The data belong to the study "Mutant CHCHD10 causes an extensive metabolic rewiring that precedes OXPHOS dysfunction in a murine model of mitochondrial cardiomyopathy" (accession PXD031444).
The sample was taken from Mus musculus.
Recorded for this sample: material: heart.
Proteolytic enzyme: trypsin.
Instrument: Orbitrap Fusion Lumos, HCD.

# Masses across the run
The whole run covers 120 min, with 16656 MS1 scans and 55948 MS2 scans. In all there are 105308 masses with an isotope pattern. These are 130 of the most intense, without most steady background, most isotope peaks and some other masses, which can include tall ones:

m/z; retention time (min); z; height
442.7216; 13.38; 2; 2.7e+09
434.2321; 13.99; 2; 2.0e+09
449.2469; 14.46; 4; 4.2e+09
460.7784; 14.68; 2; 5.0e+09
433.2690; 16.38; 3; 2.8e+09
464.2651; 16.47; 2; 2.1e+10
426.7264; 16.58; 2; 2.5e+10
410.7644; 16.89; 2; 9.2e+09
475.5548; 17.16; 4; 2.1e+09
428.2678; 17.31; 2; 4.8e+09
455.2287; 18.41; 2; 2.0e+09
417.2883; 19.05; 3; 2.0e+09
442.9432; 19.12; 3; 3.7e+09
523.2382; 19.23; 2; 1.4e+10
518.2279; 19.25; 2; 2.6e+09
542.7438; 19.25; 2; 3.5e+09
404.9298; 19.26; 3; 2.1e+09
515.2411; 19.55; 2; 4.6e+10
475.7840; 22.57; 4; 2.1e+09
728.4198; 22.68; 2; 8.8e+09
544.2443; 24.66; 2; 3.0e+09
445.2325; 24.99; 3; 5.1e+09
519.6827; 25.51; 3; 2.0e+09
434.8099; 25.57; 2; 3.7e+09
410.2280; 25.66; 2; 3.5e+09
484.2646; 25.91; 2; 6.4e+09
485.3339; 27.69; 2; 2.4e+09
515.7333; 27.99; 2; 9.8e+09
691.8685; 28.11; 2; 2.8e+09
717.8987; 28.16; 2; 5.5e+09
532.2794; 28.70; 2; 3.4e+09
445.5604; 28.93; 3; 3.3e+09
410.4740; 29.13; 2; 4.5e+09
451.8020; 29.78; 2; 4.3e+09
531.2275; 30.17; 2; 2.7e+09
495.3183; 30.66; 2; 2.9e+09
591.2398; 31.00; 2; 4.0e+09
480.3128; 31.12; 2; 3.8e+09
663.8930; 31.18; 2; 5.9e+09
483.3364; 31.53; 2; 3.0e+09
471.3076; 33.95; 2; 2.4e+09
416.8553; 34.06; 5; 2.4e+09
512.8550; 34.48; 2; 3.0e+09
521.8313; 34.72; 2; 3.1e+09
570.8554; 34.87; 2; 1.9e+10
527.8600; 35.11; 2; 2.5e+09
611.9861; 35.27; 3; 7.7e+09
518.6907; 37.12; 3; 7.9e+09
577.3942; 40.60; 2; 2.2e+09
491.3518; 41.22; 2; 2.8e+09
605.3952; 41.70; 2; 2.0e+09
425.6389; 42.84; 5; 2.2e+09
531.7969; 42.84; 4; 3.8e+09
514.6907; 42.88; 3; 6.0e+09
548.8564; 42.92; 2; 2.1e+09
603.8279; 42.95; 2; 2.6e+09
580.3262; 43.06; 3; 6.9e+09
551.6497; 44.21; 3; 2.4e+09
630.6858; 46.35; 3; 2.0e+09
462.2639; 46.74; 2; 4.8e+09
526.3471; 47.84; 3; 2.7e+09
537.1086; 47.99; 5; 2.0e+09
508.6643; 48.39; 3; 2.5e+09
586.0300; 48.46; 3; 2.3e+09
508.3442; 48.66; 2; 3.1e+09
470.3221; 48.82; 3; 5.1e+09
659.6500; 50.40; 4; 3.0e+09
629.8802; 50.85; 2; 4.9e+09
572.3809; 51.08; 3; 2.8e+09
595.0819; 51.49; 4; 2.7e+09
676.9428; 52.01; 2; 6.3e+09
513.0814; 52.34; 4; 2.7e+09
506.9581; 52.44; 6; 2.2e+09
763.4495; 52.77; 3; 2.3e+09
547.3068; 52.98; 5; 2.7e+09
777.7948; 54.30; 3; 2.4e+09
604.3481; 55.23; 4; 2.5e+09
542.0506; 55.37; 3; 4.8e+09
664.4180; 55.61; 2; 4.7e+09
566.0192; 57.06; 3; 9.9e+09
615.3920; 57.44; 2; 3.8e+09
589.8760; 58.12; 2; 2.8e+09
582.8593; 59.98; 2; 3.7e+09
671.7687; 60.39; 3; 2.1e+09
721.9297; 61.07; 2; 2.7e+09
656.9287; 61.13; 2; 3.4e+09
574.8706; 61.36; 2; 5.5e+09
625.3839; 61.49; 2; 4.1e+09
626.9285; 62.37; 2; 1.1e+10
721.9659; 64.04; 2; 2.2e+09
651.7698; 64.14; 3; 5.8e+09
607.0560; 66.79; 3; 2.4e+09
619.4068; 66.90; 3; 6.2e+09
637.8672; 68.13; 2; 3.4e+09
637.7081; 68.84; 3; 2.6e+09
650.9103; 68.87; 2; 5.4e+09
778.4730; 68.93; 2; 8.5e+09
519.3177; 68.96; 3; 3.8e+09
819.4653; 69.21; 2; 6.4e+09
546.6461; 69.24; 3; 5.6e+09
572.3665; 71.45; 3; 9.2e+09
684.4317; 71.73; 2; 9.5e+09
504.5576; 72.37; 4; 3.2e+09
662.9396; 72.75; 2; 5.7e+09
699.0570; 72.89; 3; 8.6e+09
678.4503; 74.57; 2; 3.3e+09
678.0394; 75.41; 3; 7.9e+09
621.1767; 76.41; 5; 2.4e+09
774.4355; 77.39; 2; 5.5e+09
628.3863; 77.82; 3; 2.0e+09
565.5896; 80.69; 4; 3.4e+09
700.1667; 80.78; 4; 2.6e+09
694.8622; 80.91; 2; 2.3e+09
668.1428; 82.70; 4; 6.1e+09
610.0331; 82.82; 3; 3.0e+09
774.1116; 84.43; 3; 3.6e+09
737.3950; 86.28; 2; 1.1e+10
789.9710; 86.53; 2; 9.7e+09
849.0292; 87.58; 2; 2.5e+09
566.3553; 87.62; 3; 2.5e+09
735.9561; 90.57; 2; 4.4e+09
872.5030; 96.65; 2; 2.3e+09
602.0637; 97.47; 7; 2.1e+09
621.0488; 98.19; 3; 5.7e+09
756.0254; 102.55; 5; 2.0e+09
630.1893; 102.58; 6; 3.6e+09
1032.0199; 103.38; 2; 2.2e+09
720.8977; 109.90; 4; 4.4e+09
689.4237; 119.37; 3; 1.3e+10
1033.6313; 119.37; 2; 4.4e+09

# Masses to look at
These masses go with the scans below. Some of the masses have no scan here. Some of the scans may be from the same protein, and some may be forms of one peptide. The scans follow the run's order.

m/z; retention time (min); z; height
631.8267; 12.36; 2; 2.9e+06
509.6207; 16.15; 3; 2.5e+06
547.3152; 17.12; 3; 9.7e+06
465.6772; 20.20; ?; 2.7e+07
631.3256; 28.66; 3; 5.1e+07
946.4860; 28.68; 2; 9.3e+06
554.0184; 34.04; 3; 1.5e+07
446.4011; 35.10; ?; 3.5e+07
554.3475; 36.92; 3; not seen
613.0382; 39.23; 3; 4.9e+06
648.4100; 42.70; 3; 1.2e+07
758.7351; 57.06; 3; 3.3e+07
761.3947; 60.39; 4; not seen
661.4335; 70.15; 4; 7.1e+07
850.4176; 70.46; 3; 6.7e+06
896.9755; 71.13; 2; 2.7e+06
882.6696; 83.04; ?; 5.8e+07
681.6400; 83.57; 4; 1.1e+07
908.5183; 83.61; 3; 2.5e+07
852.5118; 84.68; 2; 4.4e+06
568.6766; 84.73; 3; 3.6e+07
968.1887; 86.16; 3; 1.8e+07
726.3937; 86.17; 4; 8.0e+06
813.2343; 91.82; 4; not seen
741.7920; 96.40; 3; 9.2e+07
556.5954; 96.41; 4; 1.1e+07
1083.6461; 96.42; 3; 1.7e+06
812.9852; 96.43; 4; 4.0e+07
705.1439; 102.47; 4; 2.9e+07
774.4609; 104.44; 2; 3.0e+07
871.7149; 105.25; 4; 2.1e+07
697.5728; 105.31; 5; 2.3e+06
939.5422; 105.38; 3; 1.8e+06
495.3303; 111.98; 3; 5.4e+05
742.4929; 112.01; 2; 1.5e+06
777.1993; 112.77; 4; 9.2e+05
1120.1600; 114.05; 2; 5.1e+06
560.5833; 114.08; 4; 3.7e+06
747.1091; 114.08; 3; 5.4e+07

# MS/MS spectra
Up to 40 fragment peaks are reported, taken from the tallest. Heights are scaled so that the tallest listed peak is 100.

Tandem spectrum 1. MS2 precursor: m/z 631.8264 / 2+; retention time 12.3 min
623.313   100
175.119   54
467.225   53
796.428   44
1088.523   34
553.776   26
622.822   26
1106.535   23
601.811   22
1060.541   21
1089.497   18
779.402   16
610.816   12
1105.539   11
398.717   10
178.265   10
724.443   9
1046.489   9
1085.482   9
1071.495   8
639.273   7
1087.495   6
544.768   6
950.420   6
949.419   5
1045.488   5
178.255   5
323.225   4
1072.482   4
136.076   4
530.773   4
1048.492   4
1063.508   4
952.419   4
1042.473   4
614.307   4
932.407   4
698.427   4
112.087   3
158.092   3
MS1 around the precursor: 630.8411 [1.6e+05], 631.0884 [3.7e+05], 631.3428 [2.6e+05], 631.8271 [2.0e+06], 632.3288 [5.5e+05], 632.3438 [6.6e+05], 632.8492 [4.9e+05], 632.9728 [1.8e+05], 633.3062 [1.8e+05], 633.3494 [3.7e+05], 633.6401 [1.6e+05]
Proposed sequence: [TMTpro]-YRGDYER
Reliability: likely
Protein: Heterogeneous nuclear ribonucleoprotein U-like protein 2 (Hnrnpul2, Q00PI9), if the peptide is right
Assignments: 175.12 is y1, 467.23 is y3, 639.27 is y5, 796.43 is b4, 398.72 is b4²⁺, 544.77 is b6²⁺, 158.09 is y1-NH3, 779.40 is b4-NH3, 622.82 is precursor-H2O²⁺, 623.31 is precursor-NH3²⁺, 112.09 is immonium R-NH3, 136.08 is immonium Y

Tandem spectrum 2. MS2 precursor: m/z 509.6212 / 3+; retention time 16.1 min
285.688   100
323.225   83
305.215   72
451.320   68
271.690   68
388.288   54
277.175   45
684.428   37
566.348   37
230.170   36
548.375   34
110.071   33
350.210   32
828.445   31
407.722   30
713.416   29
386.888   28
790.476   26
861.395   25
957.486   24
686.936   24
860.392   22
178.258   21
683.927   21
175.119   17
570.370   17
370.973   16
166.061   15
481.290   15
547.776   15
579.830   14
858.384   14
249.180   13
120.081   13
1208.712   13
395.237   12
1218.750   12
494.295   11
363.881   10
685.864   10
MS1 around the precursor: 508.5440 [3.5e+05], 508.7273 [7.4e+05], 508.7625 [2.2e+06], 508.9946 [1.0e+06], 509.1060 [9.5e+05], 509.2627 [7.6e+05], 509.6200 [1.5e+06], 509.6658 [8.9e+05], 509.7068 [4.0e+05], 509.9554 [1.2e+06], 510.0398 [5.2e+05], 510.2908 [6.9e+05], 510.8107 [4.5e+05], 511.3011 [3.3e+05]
Proposed sequence: [TMTpro]-KHEDFDK[TMTpro]
Reliability: toss-up
Other contenders: K[TMTpro]HEDFDK[TMTpro], long shot
The fragments leave the site open.
Protein: Spectrin alpha chain, non-erythrocytic 1 (Sptan1, P16546)
Assignments for the leading candidate: 451.32 is y1, 566.35 is y2, 713.42 is y3, 828.45 is y4, 957.49 is y5, 547.78 is y6²⁺, 570.37 is b2, 285.69 is b2²⁺, 350.21 is b3²⁺, 407.72 is b4²⁺, 277.18 is b2-NH3²⁺, 110.07 is immonium H, 120.08 is immonium F, 305.22 is tag ion

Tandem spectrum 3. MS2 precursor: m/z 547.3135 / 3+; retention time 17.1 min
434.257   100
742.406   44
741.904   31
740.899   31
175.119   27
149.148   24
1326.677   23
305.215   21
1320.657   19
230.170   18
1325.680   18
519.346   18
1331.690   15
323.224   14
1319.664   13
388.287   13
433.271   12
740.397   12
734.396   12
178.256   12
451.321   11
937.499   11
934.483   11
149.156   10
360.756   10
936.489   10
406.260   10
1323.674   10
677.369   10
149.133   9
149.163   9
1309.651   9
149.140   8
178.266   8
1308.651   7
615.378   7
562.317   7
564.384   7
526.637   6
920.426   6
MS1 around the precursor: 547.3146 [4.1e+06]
Proposed sequence: [TMTpro]-QEENDK[TMTpro]LR
Reliability: very likely
Protein: Spectrin alpha chain, non-erythrocytic 1 (Sptan1, P16546)
Assignments: 175.12 is y1, 360.76 is y3²⁺, 433.27 is b1, 562.32 is b2, 920.43 is b5, 305.22 is tag ion

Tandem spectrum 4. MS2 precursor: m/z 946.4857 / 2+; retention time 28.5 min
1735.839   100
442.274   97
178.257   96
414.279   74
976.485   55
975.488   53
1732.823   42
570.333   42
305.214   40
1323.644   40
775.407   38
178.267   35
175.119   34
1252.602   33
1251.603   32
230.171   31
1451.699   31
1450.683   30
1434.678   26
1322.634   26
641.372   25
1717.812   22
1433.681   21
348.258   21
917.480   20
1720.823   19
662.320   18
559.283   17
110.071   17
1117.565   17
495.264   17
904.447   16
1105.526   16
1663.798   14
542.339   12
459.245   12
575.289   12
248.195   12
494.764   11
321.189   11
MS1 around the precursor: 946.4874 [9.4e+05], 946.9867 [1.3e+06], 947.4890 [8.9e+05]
Proposed sequence: [TMTpro]-HQAFEAELSANQSR
Reliability: near certain
Protein: Spectrin alpha chain, non-erythrocytic 1 (Sptan1, P16546)
Assignments: 175.12 is y1, 575.29 is y5, 662.32 is y6, 775.41 is y7, 904.45 is y8, 975.49 is y9, 1251.60 is y11, 1322.63 is y12, 1450.68 is y13, 442.27 is b1, 570.33 is b2, 641.37 is b3, 917.48 is b5, 1117.57 is b7, 559.28 is b7²⁺, 1433.68 is y13-NH3, 414.28 is a1, 542.34 is a2, 110.07 is immonium H, 305.21 is tag ion, 976.49 is y9 13C, 1252.60 is y11 13C, 1323.64 is y12 13C, 1434.68 is y13-NH3 13C

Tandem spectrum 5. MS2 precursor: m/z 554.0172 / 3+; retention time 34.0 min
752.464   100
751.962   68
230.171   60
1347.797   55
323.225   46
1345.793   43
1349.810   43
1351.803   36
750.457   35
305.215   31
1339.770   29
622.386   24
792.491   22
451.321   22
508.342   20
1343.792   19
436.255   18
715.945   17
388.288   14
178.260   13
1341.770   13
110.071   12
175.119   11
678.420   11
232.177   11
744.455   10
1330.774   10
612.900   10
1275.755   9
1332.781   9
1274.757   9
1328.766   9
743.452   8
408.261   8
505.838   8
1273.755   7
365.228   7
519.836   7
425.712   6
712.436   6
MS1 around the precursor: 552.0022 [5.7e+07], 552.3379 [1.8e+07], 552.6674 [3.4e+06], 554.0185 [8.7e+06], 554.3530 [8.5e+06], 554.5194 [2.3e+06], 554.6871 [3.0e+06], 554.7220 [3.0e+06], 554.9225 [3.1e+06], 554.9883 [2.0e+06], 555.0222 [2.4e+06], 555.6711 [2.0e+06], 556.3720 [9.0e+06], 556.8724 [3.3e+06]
Proposed sequence: [TMTpro]-MK[TMTpro]GLNGK[TMTpro]
Reliability: very likely
Protein: Spectrin alpha chain, non-erythrocytic 1 (Sptan1, P16546)
Assignments: 451.32 is y1, 508.34 is y2, 622.39 is y3, 792.49 is y5, 612.90 is y6²⁺, 436.26 is b1, 519.84 is b4²⁺, 408.26 is a1, 305.22 is tag ion

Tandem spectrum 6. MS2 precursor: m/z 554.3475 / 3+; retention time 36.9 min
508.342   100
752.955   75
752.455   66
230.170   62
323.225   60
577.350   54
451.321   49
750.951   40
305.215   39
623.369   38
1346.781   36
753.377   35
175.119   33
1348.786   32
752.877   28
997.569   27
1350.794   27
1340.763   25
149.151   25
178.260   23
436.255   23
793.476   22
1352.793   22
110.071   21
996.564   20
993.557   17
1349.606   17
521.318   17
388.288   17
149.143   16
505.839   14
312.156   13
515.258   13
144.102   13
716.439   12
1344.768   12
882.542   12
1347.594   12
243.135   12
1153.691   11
Relative to scan 5, the neutral mass is about 0.99 Da heavier. Shared peaks include that scan's b1, y1 and y2. Shifted by that mass: scan 5's y3 to 623.37, y5 to 793.48.
Proposed sequence: [TMTpro]-MK[TMTpro]GLN[Deamidated]GK[TMTpro]
Reliability: near certain
Protein: Spectrin alpha chain, non-erythrocytic 1 (Sptan1, P16546)
Assignments: 451.32 is y1, 508.34 is y2, 623.37 is y3, 793.48 is y5, 436.26 is b1, 1153.69 is b5, 577.35 is b5²⁺, 305.22 is tag ion

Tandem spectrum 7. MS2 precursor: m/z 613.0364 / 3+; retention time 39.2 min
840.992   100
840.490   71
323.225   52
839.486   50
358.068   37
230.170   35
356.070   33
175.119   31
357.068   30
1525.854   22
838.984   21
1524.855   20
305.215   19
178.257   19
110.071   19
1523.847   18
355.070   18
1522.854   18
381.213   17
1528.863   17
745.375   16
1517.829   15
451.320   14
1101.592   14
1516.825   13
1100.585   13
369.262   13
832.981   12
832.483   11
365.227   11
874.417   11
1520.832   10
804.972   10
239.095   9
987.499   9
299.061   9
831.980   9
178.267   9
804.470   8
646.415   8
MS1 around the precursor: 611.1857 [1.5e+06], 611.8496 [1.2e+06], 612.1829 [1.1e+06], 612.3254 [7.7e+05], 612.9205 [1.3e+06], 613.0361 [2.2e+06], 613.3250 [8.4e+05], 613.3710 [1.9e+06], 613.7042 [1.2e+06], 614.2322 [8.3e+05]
Proposed sequence: [TMTpro]-K[TMTpro]LLEAQSHFR
Reliability: very likely
Protein: Spectrin alpha chain, non-erythrocytic 1 (Sptan1, P16546)
Assignments: 175.12 is y1, 745.38 is y6, 874.42 is y7, 987.50 is y8, 1100.59 is y9, 369.26 is b1²⁺, 646.42 is b6²⁺, 110.07 is immonium H, 305.22 is tag ion, 1101.59 is y9 13C

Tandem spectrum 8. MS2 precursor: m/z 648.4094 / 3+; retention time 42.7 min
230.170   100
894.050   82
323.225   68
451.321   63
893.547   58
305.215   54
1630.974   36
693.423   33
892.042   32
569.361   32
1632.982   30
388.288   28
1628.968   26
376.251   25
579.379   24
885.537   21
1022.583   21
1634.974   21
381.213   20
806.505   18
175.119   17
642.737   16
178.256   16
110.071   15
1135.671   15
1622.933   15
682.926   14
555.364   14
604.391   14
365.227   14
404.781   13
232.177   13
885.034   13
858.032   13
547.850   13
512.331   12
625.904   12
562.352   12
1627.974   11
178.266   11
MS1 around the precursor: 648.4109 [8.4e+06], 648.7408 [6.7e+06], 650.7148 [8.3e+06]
Proposed sequence: [TMTpro]-AK[TMTpro]LSELNQK[TMTpro]
Reliability: near certain
Protein: Spectrin alpha chain, non-erythrocytic 1 (Sptan1, P16546)
Assignments: 451.32 is y1, 579.38 is y2, 693.42 is y3, 806.51 is y4, 1022.58 is y6, 1135.67 is y7, 376.25 is b1, 404.78 is b2²⁺, 569.36 is b5²⁺, 625.90 is b6²⁺, 682.93 is b7²⁺, 562.35 is y2-NH3, 642.74 is precursor-NH3³⁺, 305.22 is tag ion

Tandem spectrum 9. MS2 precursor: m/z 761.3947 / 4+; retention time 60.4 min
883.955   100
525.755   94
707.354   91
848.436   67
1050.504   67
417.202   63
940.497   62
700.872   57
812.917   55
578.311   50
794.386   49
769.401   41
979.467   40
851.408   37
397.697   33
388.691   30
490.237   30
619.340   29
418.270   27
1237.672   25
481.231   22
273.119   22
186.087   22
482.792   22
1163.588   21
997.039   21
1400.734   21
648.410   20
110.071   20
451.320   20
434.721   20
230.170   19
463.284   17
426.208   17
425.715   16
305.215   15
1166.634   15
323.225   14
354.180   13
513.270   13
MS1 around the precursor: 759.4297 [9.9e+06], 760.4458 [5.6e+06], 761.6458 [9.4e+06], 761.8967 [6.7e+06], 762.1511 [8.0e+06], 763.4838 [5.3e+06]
Proposed sequence: [TMTpro]-SADESGQALLAASHYASDEVREK[TMTpro]
Reliability: near certain
Protein: Spectrin alpha chain, non-erythrocytic 1 (Sptan1, P16546)
Assignments: 451.32 is y1, 418.27 is y4²⁺, 482.79 is y5²⁺, 1166.63 is y7, 1237.67 is y8, 619.34 is y8²⁺, 1400.73 is y9, 700.87 is y9²⁺, 769.40 is y10²⁺, 513.27 is y10³⁺, 812.92 is y11²⁺, 848.44 is y12²⁺, 883.96 is y13²⁺, 940.50 is y14²⁺, 997.04 is y15²⁺, 463.28 is b2, 578.31 is b3, 707.35 is b4, 794.39 is b5, 851.41 is b6, 979.47 is b7, 1050.50 is b8, 1163.59 is b9, 186.09 is internal-GQ, 273.12 is internal-SGQ, 110.07 is immonium H, 305.22 is tag ion

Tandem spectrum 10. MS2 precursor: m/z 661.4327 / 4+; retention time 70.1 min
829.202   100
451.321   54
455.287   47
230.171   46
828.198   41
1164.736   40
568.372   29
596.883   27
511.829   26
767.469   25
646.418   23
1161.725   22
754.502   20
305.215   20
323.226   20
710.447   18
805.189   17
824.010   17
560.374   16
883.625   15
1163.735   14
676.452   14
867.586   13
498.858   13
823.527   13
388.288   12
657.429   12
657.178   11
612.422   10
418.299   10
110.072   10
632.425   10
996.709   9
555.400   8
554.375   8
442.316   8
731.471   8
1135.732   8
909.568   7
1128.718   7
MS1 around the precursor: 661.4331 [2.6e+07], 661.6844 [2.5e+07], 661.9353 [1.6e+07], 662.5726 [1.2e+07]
Proposed sequence: [TMTpro]-GK[TMTpro]DLIGVQNLLK[TMTpro]K[TMTpro]
Reliability: near certain
Protein: Spectrin alpha chain, non-erythrocytic 1 (Sptan1, P16546)
Assignments: 451.32 is y1, 883.63 is y2, 442.32 is y2²⁺, 996.71 is y3, 498.86 is y3²⁺, 555.40 is y4²⁺, 612.42 is y5²⁺, 676.45 is y6²⁺, 754.50 is y8²⁺, 867.59 is y10²⁺, 909.57 is b3, 455.29 is b3²⁺, 511.83 is b4²⁺, 1135.73 is b5, 568.37 is b5²⁺, 596.88 is b6²⁺, 646.42 is b7²⁺, 710.45 is b8²⁺, 767.47 is b9²⁺, 824.01 is b10²⁺, 731.47 is b12³⁺, 657.18 is precursor-NH3⁴⁺, 305.22 is tag ion, 657.43 is precursor-NH3⁴⁺ 13C

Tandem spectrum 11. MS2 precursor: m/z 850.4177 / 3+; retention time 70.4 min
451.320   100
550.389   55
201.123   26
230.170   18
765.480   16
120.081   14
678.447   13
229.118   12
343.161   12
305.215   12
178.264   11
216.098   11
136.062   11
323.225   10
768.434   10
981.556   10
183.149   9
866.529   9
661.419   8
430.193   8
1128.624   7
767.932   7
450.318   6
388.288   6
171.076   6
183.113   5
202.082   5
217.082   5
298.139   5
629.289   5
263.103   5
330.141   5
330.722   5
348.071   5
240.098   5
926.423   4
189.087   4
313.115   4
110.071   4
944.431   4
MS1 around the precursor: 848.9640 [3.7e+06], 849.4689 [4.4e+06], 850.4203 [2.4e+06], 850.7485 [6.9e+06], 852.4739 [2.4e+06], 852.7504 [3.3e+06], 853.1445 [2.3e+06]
Proposed sequence: DLNSQADSLMTSSAFDTSQVK[TMTpro]
Reliability: near certain
Protein: Spectrin alpha chain, non-erythrocytic 1 (Sptan1, P16546)
Assignments: 451.32 is y1, 550.39 is y2, 678.45 is y3, 765.48 is y4, 866.53 is y5, 981.56 is y6, 1128.62 is y7, 229.12 is b2, 343.16 is b3, 430.19 is b4, 629.29 is b6, 944.43 is b9, 661.42 is y3-NH3, 926.42 is b9-H2O, 201.12 is a2, 171.08 is internal-TS-H2O, 189.09 is internal-TS, 202.08 is internal-NS, 216.10 is internal-SQ, 217.08 is internal-DT, 263.10 is internal-FD, 330.14 is internal-NSQ, 120.08 is immonium F, 305.22 is tag ion

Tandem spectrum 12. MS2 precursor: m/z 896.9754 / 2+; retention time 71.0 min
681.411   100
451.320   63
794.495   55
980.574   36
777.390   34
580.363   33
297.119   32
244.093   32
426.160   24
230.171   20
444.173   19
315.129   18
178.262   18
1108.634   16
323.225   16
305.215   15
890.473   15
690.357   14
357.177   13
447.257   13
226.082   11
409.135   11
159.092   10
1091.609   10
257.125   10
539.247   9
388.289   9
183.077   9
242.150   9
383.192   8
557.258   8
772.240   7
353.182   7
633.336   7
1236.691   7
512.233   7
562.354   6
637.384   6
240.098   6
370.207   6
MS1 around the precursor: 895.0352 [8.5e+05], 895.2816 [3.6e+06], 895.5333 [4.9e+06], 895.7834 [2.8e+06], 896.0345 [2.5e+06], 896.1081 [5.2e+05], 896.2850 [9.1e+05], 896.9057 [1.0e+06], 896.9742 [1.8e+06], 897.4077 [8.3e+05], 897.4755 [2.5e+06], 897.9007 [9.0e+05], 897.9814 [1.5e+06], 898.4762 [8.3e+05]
Proposed sequence: EANELQQWITEK[TMTpro]
Reliability: near certain
Protein: Spectrin alpha chain, non-erythrocytic 1 (Sptan1, P16546)
Assignments: 451.32 is y1, 580.36 is y2, 681.41 is y3, 794.50 is y4, 980.57 is y5, 1108.63 is y6, 1236.69 is y7, 315.13 is b3, 444.17 is b4, 557.26 is b5, 562.35 is y2-H2O, 1091.61 is y6-NH3, 183.08 is b2-H2O, 297.12 is b3-H2O, 426.16 is b4-H2O, 539.25 is b5-H2O, 226.08 is internal-NE-H2O, 242.15 is internal-LQ, 244.09 is internal-NE, 257.13 is internal-QQ, 357.18 is internal-NEL, 370.21 is internal-LQQ, 159.09 is immonium W, 305.22 is tag ion

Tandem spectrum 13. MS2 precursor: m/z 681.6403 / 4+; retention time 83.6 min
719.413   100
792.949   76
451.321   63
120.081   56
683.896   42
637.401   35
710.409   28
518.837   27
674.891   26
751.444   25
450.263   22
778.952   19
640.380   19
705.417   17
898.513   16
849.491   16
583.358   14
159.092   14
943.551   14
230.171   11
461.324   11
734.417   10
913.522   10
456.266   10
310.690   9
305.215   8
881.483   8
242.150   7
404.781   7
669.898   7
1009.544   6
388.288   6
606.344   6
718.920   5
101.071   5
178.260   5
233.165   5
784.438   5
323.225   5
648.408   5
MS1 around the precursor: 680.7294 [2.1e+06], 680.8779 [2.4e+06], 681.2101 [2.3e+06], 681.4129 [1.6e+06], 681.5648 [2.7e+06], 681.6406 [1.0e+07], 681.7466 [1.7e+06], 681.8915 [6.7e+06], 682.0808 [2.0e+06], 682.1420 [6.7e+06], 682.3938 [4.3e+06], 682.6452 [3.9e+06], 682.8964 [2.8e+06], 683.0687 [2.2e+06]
Proposed sequence: [TMTpro]-AK[TMTpro]LDENSAFLQFNWK[TMTpro]
Reliability: near certain
Protein: Spectrin alpha chain, non-erythrocytic 1 (Sptan1, P16546)
Assignments: 451.32 is y1, 637.40 is y2, 751.44 is y3, 898.51 is y4, 404.78 is b2²⁺, 461.32 is b3²⁺, 518.84 is b4²⁺, 583.36 is b5²⁺, 640.38 is b6²⁺, 683.90 is b7²⁺, 719.41 is b8²⁺, 792.95 is b9²⁺, 849.49 is b10²⁺, 913.52 is b11²⁺, 310.69 is y2-NH3²⁺, 734.42 is y3-NH3, 881.48 is y4-NH3, 1009.54 is y5-NH3, 674.89 is b7-H2O²⁺, 710.41 is b8-H2O²⁺, 784.44 is b9-NH3²⁺, 242.15 is internal-LQ, 101.07 is immonium Q, 120.08 is immonium F, 159.09 is immonium W, 305.22 is tag ion

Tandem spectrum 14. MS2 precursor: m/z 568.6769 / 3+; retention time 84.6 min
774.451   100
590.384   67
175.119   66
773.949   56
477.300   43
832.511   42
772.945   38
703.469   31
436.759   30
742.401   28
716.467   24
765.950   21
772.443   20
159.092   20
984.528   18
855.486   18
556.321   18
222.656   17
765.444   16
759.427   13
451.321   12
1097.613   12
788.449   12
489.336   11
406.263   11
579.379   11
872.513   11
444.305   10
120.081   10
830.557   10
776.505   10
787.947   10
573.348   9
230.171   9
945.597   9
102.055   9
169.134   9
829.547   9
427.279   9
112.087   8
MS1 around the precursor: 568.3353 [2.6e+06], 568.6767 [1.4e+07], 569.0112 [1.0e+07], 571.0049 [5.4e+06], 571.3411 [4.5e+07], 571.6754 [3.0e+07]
Proposed sequence: [TMTpro]-TALLELWELRR
Reliability: near certain
Protein: Spectrin alpha chain, non-erythrocytic 1 (Sptan1, P16546)
Assignments: 175.12 is y1, 444.31 is y3, 222.66 is y3²⁺, 573.35 is y4, 759.43 is y5, 872.51 is y6, 436.76 is y6²⁺, 406.26 is b1, 477.30 is b2, 590.38 is b3, 703.47 is b4, 832.51 is b5, 945.60 is b6, 427.28 is y3-NH3, 556.32 is y4-NH3, 742.40 is y5-NH3, 855.49 is y6-NH3, 984.53 is y7-NH3, 1097.61 is y8-NH3, 102.06 is immonium E, 112.09 is immonium R-NH3, 159.09 is immonium W

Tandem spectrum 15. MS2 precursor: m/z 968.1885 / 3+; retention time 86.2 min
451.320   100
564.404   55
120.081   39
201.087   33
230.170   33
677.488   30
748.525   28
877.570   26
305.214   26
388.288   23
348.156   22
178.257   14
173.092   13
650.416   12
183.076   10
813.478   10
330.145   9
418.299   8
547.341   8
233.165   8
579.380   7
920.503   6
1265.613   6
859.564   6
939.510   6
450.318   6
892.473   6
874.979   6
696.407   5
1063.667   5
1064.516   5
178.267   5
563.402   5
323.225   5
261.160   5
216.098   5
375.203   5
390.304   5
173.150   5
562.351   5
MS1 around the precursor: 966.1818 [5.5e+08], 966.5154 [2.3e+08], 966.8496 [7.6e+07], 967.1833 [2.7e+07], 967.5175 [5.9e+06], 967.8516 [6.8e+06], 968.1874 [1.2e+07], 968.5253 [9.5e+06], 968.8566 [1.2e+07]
Proposed sequence: EAFLNTEDK[TMTpro]GDSLDSVEALIK[TMTpro]
Reliability: very likely
Protein: Spectrin alpha chain, non-erythrocytic 1 (Sptan1, P16546)
Assignments: 451.32 is y1, 564.40 is y2, 677.49 is y3, 748.53 is y4, 877.57 is y5, 1063.67 is y7, 201.09 is b2, 348.16 is b3, 859.56 is y5-H2O, 183.08 is b2-H2O, 330.15 is b3-H2O, 173.09 is a2, 216.10 is internal-NT, 233.17 is internal-FL-CO, 261.16 is internal-FL, 375.20 is internal-FLN, 120.08 is immonium F, 305.21 is tag ion

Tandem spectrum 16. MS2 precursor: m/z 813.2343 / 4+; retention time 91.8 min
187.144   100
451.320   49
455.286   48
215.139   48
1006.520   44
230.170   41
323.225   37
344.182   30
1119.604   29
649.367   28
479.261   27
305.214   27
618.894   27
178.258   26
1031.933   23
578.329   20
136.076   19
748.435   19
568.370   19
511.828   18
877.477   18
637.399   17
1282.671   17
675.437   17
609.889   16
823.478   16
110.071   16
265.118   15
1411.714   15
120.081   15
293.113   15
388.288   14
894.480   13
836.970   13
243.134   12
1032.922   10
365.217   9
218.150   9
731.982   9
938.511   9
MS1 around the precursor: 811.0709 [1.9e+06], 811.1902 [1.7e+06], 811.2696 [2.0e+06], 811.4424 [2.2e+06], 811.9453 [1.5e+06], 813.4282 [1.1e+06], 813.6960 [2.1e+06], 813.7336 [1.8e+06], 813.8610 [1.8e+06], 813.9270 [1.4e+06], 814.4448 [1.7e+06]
Proposed sequence: [TMTpro]-K[TMTpro]GDILTLLN[Deamidated]STNK[TMTpro]DWWK[TMTpro]
Reliability: likely
Other contenders: [TMTpro]-K[TMTpro]GDILTLLNSTNK[TMTpro]DWWK[TMTpro] picked at isotope +1, long shot; [TMTpro]-K[TMTpro]GDILTLLNSTN[Deamidated]K[TMTpro]DWWK[TMTpro], long shot
Protein: Spectrin alpha chain, non-erythrocytic 1 (Sptan1, P16546)
Assignments for the leading candidate: 451.32 is y1, 637.40 is y2, 823.48 is y3, 938.51 is y4, 836.97 is y8²⁺, 894.48 is y9²⁺, 455.29 is b3²⁺, 511.83 is b4²⁺, 568.37 is b5²⁺, 618.89 is b6²⁺, 675.44 is b7²⁺, 731.98 is b8²⁺, 609.89 is b6-H2O²⁺, 305.21 is tag ion

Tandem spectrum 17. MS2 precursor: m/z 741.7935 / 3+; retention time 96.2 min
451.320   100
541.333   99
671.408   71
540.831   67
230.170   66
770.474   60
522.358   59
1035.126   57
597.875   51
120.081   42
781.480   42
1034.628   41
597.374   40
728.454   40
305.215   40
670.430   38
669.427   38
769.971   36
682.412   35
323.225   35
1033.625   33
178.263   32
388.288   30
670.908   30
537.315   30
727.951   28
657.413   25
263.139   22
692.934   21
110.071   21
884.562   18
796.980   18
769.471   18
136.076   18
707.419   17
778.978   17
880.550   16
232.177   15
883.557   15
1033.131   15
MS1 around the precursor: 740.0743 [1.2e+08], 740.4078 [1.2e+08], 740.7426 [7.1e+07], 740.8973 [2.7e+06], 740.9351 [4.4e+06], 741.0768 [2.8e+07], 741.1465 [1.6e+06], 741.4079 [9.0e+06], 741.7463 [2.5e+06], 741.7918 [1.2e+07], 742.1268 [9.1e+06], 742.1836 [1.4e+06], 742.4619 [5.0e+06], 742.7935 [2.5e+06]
Proposed sequence: [TMTpro]-K[TMTpro]VEDLFLTFAK[TMTpro]
Reliability: near certain
Protein: Spectrin alpha chain, non-erythrocytic 1 (Sptan1, P16546)
Assignments: 451.32 is y1, 522.36 is y2, 669.43 is y3, 770.47 is y4, 883.56 is y5, 540.83 is b4²⁺, 597.37 is b5²⁺, 670.91 is b6²⁺, 120.08 is immonium F, 305.22 is tag ion, 597.88 is b5²⁺ 13C

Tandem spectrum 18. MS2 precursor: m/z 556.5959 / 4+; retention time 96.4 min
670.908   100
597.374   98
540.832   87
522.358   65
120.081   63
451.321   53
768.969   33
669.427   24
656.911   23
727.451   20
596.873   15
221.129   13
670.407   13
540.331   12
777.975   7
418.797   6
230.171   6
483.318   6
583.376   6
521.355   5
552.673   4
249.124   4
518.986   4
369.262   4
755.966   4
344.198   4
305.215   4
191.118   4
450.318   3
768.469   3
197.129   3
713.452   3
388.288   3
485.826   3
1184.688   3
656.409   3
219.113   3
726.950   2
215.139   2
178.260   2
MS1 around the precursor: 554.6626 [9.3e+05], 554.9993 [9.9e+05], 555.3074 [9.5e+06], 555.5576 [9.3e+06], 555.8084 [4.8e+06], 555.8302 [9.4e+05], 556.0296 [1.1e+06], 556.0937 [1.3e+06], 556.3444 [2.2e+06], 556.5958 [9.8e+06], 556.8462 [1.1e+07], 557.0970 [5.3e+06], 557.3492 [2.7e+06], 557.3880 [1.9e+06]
The same neutral mass as scan 17, at another charge and at about the same time. Recurring here: scan 17's b4²⁺, b5²⁺, b6²⁺, y1, y2 and y3.
Proposed sequence: [TMTpro]-K[TMTpro]VEDLFLTFAK[TMTpro]
Reliability: near certain
Protein: Spectrin alpha chain, non-erythrocytic 1 (Sptan1, P16546)
Assignments: 451.32 is y1, 522.36 is y2, 669.43 is y3, 369.26 is b1²⁺, 418.80 is b2²⁺, 483.32 is b3²⁺, 540.83 is b4²⁺, 597.37 is b5²⁺, 670.91 is b6²⁺, 727.45 is b7²⁺, 777.98 is b8²⁺, 768.97 is b8-H2O²⁺, 191.12 is internal-FA-CO, 197.13 is internal-LT-H2O, 215.14 is internal-LT, 219.11 is internal-FA, 221.13 is internal-TF-CO, 249.12 is internal-TF, 120.08 is immonium F, 305.22 is tag ion

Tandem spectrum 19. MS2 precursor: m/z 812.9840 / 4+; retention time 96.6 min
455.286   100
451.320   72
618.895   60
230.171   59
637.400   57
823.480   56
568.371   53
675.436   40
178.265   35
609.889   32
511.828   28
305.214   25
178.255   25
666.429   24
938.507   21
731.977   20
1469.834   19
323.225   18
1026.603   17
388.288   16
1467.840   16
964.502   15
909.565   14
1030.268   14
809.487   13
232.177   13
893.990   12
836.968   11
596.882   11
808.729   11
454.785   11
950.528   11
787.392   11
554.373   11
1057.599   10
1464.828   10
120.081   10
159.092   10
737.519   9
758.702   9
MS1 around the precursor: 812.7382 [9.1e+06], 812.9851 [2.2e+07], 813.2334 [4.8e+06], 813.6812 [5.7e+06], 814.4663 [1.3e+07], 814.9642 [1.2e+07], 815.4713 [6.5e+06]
Proposed sequence: [TMTpro]-K[TMTpro]GDILTLLNSTNK[TMTpro]DWWK[TMTpro]
Reliability: near certain
Protein: Spectrin alpha chain, non-erythrocytic 1 (Sptan1, P16546)
Assignments: 451.32 is y1, 637.40 is y2, 823.48 is y3, 938.51 is y4, 836.97 is y8²⁺, 893.99 is y9²⁺, 950.53 is y10²⁺, 1057.60 is y12²⁺, 737.52 is b1, 909.57 is b3, 455.29 is b3²⁺, 511.83 is b4²⁺, 568.37 is b5²⁺, 618.90 is b6²⁺, 675.44 is b7²⁺, 731.98 is b8²⁺, 809.49 is b14³⁺, 609.89 is b6-H2O²⁺, 666.43 is b7-H2O²⁺, 808.73 is precursor-NH3⁴⁺, 159.09 is immonium W, 305.21 is tag ion

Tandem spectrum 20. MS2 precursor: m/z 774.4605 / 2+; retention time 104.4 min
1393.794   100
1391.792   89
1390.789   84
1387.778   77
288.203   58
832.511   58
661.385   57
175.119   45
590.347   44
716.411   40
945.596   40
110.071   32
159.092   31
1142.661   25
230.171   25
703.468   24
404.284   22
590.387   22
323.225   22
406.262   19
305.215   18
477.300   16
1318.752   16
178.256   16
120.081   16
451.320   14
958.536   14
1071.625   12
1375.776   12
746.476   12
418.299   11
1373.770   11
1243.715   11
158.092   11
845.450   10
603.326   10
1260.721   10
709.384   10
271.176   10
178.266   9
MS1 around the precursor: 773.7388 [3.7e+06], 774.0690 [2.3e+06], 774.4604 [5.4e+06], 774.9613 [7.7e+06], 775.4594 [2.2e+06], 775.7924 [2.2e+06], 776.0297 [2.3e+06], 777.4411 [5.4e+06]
Relative to scan 14, the neutral mass is about 156.10 Da lighter. Shared peaks include scan 14's b1, b2, b3, b4, b5, b6 and y1. Shifted by that mass: scan 14's y3 to 288.20 (y2 here), y5 to 603.33 (y4 here), y6 to 716.41 (y5 here).
Proposed sequence: [TMTpro]-TALLELWELR
Reliability: near certain
Protein: Spectrin alpha chain, non-erythrocytic 1 (Sptan1, P16546)
Assignments: 175.12 is y1, 288.20 is y2, 603.33 is y4, 716.41 is y5, 845.45 is y6, 958.54 is y7, 1071.63 is y8, 1142.66 is y9, 406.26 is b1, 477.30 is b2, 590.39 is b3, 703.47 is b4, 832.51 is b5, 945.60 is b6, 1260.72 is b8, 158.09 is y1-NH3, 271.18 is y2-NH3, 159.09 is immonium W, 305.22 is tag ion

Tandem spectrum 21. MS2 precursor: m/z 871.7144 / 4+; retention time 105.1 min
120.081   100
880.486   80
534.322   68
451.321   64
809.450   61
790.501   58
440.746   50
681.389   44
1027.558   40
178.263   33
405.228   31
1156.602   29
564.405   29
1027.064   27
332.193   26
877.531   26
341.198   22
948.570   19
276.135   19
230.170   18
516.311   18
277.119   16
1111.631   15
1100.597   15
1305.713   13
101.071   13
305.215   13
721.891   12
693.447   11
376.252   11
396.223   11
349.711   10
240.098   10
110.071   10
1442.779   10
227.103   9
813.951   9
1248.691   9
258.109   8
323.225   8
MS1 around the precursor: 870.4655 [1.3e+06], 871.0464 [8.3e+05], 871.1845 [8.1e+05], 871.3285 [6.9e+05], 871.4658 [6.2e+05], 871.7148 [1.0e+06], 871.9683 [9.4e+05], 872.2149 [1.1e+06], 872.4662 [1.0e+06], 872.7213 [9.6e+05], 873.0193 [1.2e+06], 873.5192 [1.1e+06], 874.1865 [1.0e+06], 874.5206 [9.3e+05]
Proposed sequence: [TMTpro]-AGTFQAFEQFGQQLLAHGHYASPEIK[TMTpro]
Reliability: near certain
Protein: Spectrin alpha chain, non-erythrocytic 1 (Sptan1, P16546)
Assignments: 451.32 is y1, 564.41 is y2, 693.45 is y3, 790.50 is y4, 877.53 is y5, 948.57 is y6, 1111.63 is y7, 1248.69 is y8, 1305.71 is y9, 1442.78 is y10, 721.89 is y10²⁺, 813.95 is y12²⁺, 1027.06 is y16²⁺, 1100.60 is y17²⁺, 376.25 is b1, 534.32 is b3, 681.39 is b4, 809.45 is b5, 880.49 is b6, 1027.56 is b7, 1156.60 is b8, 516.31 is b3-H2O, 227.10 is internal-PE, 240.10 is internal-EQ-H2O, 258.11 is internal-EQ, 276.14 is internal-FQ, 277.12 is internal-FE, 101.07 is immonium Q, 110.07 is immonium H, 120.08 is immonium F, 305.22 is tag ion

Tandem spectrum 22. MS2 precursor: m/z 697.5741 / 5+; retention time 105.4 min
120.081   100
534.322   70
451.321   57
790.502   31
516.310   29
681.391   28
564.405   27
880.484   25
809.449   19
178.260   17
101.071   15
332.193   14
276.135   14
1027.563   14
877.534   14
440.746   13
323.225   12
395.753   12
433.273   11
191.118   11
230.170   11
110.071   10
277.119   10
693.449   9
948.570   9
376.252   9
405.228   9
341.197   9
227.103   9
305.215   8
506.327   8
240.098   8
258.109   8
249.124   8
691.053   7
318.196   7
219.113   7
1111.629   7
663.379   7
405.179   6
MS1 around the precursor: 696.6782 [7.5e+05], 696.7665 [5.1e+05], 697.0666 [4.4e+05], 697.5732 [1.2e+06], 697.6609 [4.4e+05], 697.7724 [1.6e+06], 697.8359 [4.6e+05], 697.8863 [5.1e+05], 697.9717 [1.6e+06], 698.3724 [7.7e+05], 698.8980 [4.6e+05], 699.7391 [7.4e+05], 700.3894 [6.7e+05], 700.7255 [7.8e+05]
Same neutral mass as scan 21, at another charge and at about the same time. Shared peaks include that scan's b7, y1, y2, y3, y4, y5, y6 and y7.
Proposed sequence: [TMTpro]-AGTFQAFEQFGQQLLAHGHYASPEIK[TMTpro]
Reliability: near certain
Protein: Spectrin alpha chain, non-erythrocytic 1 (Sptan1, P16546)
Assignments: 451.32 is y1, 564.41 is y2, 693.45 is y3, 790.50 is y4, 395.75 is y4²⁺, 877.53 is y5, 948.57 is y6, 1111.63 is y7, 376.25 is b1, 433.27 is b2, 534.32 is b3, 681.39 is b4, 809.45 is b5, 880.48 is b6, 1027.56 is b7, 516.31 is b3-H2O, 663.38 is b4-H2O, 506.33 is a3, 191.12 is internal-AF-CO, 219.11 is internal-AF, 227.10 is internal-PE, 240.10 is internal-EQ-H2O, 249.12 is internal-TF, 258.11 is internal-EQ, 276.14 is internal-FQ, 277.12 is internal-FE, 405.18 is internal-FEQ, 101.07 is immonium Q, 110.07 is immonium H, 120.08 is immonium F, 305.22 is tag ion

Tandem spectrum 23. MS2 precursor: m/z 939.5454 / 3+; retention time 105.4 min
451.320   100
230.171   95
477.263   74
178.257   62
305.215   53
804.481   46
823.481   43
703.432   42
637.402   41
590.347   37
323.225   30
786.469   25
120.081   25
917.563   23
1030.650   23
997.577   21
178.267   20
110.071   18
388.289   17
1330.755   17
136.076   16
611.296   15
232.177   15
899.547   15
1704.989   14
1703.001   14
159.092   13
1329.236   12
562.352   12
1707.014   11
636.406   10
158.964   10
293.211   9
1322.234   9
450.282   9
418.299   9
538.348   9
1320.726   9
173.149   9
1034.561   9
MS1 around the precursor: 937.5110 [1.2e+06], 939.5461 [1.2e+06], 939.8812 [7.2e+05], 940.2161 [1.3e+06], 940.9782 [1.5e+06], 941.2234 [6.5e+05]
Relative to scan 19, the neutral mass is about 432.29 Da lighter. Recurring here: that scan's y1, y2 and y3. Moved by the same mass: scan 19's b3 to 477.26 (b2 here).
Proposed sequence: [TMTpro]-GDILTLLNSTNK[TMTpro]DWWK[TMTpro]
Reliability: near certain
Protein: Spectrin alpha chain, non-erythrocytic 1 (Sptan1, P16546)
Assignments: 451.32 is y1, 637.40 is y2, 823.48 is y3, 477.26 is b2, 590.35 is b3, 703.43 is b4, 804.48 is b5, 917.56 is b6, 1030.65 is b7, 997.58 is b13²⁺, 786.47 is b5-H2O, 899.55 is b6-H2O, 562.35 is a3, 159.09 is immonium W, 305.22 is tag ion

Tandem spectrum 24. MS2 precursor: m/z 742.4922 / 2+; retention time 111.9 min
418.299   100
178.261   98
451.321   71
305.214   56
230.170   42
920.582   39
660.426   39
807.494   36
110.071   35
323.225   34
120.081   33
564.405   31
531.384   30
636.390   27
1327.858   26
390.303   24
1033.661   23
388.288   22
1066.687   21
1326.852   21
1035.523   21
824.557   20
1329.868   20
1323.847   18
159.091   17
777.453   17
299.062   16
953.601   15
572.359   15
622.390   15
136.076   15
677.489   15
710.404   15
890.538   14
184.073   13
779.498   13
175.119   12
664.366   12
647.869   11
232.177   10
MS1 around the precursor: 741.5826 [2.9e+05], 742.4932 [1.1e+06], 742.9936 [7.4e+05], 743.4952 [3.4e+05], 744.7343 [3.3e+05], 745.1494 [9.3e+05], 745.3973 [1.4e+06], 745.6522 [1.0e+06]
Proposed sequence: [TMTpro]-LIEFLLK[TMTpro]
Reliability: near certain
Protein: Serine/threonine-protein phosphatase 6 regulatory subunit 3 (Ppp6r3, Q922D4)
Assignments: 451.32 is y1, 564.41 is y2, 677.49 is y3, 824.56 is y4, 953.60 is y5, 1066.69 is y6, 418.30 is b1, 531.38 is b2, 660.43 is b3, 807.49 is b4, 920.58 is b5, 1033.66 is b6, 390.30 is a1, 779.50 is a4, 120.08 is immonium F, 305.21 is tag ion

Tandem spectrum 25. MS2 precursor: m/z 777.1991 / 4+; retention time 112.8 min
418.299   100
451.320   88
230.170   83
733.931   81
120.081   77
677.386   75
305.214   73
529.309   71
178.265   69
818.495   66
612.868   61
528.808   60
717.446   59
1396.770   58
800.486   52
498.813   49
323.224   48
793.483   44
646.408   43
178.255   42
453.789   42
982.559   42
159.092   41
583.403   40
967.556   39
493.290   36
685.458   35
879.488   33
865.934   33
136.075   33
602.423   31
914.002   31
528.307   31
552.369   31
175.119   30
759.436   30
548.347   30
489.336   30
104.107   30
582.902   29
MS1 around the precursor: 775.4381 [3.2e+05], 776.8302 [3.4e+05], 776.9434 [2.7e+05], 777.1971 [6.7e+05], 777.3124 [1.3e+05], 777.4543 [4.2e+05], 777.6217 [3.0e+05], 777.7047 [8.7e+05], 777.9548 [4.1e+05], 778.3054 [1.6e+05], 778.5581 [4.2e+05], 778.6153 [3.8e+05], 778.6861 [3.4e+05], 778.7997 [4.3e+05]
Proposed sequence: [TMTpro]-MK[TMTpro]QVEELYQSLLELGEK[TMTpro]R
Reliability: near certain
Protein: Spectrin alpha chain, non-erythrocytic 1 (Sptan1, P16546)
Assignments: 175.12 is y1, 793.48 is y4, 453.79 is y5²⁺, 498.81 is b3²⁺, 548.35 is b4²⁺, 612.87 is b5²⁺, 677.39 is b6²⁺, 733.93 is b7²⁺, 879.49 is b9²⁺, 914.00 is b10-H2O²⁺, 136.08 is immonium Y, 305.21 is tag ion

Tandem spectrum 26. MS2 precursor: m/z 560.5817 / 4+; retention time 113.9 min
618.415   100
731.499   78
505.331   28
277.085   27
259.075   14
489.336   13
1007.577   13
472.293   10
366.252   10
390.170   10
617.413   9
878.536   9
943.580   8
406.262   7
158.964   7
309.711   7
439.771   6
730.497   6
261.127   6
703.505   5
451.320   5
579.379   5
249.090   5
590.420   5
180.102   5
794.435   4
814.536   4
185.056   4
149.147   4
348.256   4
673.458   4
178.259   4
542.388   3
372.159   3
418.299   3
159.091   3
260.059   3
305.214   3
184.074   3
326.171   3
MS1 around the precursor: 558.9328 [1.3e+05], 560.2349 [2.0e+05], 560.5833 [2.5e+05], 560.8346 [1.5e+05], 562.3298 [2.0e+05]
Proposed sequence: [TMTpro]-LAALADQWQFLVQK[TMTpro]
Reliability: very likely
Protein: Spectrin alpha chain, non-erythrocytic 1 (Sptan1, P16546)
Assignments: 451.32 is y1, 579.38 is y2, 418.30 is b1, 489.34 is b2, 673.46 is b4, 159.09 is immonium W, 305.21 is tag ion

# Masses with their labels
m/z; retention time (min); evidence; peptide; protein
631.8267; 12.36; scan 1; [TMTpro]-YRGDYER (uncertain); Hnrnpul2, if the peptide is right
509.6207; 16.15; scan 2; [TMTpro]-KHEDFDK[TMTpro] (site uncertain); Sptan1
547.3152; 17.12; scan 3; [TMTpro]-QEENDK[TMTpro]LR; Sptan1
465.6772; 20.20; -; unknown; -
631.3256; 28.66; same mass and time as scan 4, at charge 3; [TMTpro]-HQAFEAELSANQSR; Sptan1
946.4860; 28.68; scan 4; [TMTpro]-HQAFEAELSANQSR; Sptan1
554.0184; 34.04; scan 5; [TMTpro]-MK[TMTpro]GLNGK[TMTpro]; Sptan1
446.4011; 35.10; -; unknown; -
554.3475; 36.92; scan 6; [TMTpro]-MK[TMTpro]GLN[Deamidated]GK[TMTpro]; Sptan1
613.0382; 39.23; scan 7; [TMTpro]-K[TMTpro]LLEAQSHFR; Sptan1
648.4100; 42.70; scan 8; [TMTpro]-AK[TMTpro]LSELNQK[TMTpro]; Sptan1
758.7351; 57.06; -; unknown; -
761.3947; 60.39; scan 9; [TMTpro]-SADESGQALLAASHYASDEVREK[TMTpro]; Sptan1
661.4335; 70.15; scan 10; [TMTpro]-GK[TMTpro]DLIGVQNLLK[TMTpro]K[TMTpro]; Sptan1
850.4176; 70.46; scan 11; DLNSQADSLMTSSAFDTSQVK[TMTpro]; Sptan1
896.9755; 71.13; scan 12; EANELQQWITEK[TMTpro]; Sptan1
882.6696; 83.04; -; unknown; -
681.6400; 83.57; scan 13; [TMTpro]-AK[TMTpro]LDENSAFLQFNWK[TMTpro]; Sptan1
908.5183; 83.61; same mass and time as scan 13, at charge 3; [TMTpro]-AK[TMTpro]LDENSAFLQFNWK[TMTpro]; Sptan1
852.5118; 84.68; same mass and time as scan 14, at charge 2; [TMTpro]-TALLELWELRR; Sptan1
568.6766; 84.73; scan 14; [TMTpro]-TALLELWELRR; Sptan1
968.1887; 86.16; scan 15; EAFLNTEDK[TMTpro]GDSLDSVEALIK[TMTpro]; Sptan1
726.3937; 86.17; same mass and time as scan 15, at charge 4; EAFLNTEDK[TMTpro]GDSLDSVEALIK[TMTpro]; Sptan1
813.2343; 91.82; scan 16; [TMTpro]-K[TMTpro]GDILTLLN[Deamidated]STNK[TMTpro]DWWK[TMTpro] (modification uncertain); Sptan1
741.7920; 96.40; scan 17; [TMTpro]-K[TMTpro]VEDLFLTFAK[TMTpro]; Sptan1
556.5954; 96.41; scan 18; [TMTpro]-K[TMTpro]VEDLFLTFAK[TMTpro]; Sptan1
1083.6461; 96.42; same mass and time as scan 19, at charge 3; [TMTpro]-K[TMTpro]GDILTLLNSTNK[TMTpro]DWWK[TMTpro]; Sptan1
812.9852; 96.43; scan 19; [TMTpro]-K[TMTpro]GDILTLLNSTNK[TMTpro]DWWK[TMTpro]; Sptan1
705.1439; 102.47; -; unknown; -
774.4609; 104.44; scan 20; [TMTpro]-TALLELWELR; Sptan1
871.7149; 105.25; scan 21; [TMTpro]-AGTFQAFEQFGQQLLAHGHYASPEIK[TMTpro]; Sptan1
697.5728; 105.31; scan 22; [TMTpro]-AGTFQAFEQFGQQLLAHGHYASPEIK[TMTpro]; Sptan1
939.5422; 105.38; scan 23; [TMTpro]-GDILTLLNSTNK[TMTpro]DWWK[TMTpro]; Sptan1
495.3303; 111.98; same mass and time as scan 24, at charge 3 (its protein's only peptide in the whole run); [TMTpro]-LIEFLLK[TMTpro]; Ppp6r3 (rests on one peptide)
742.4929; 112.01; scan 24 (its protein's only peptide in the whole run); [TMTpro]-LIEFLLK[TMTpro]; Ppp6r3 (rests on one peptide)
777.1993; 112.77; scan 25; [TMTpro]-MK[TMTpro]QVEELYQSLLELGEK[TMTpro]R; Sptan1
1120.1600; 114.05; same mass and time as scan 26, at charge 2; [TMTpro]-LAALADQWQFLVQK[TMTpro]; Sptan1
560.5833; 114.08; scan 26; [TMTpro]-LAALADQWQFLVQK[TMTpro]; Sptan1
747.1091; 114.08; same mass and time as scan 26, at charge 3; [TMTpro]-LAALADQWQFLVQK[TMTpro]; Sptan1

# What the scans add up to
- Scans 2, 3, 4, 5, 6, 7, 8, 9, 10, 11, 12, 13, 14, 15, 16, 17, 18, 19, 20, 21, 22, 23, 25 and 26: 20 peptides of Spectrin alpha chain, non-erythrocytic 1 (Sptan1, P16546). These scans cover residues 419-441, 450-460, 614-627, 813-825, 863-871, 990-1006, 1066-1083, 1099-1110, 1392-1417, 1465-1492, 1633-1646, 1716-1736, 1951-1957, 1970-1984, 2078-2098 and 2200-2207 of its 2472 residues.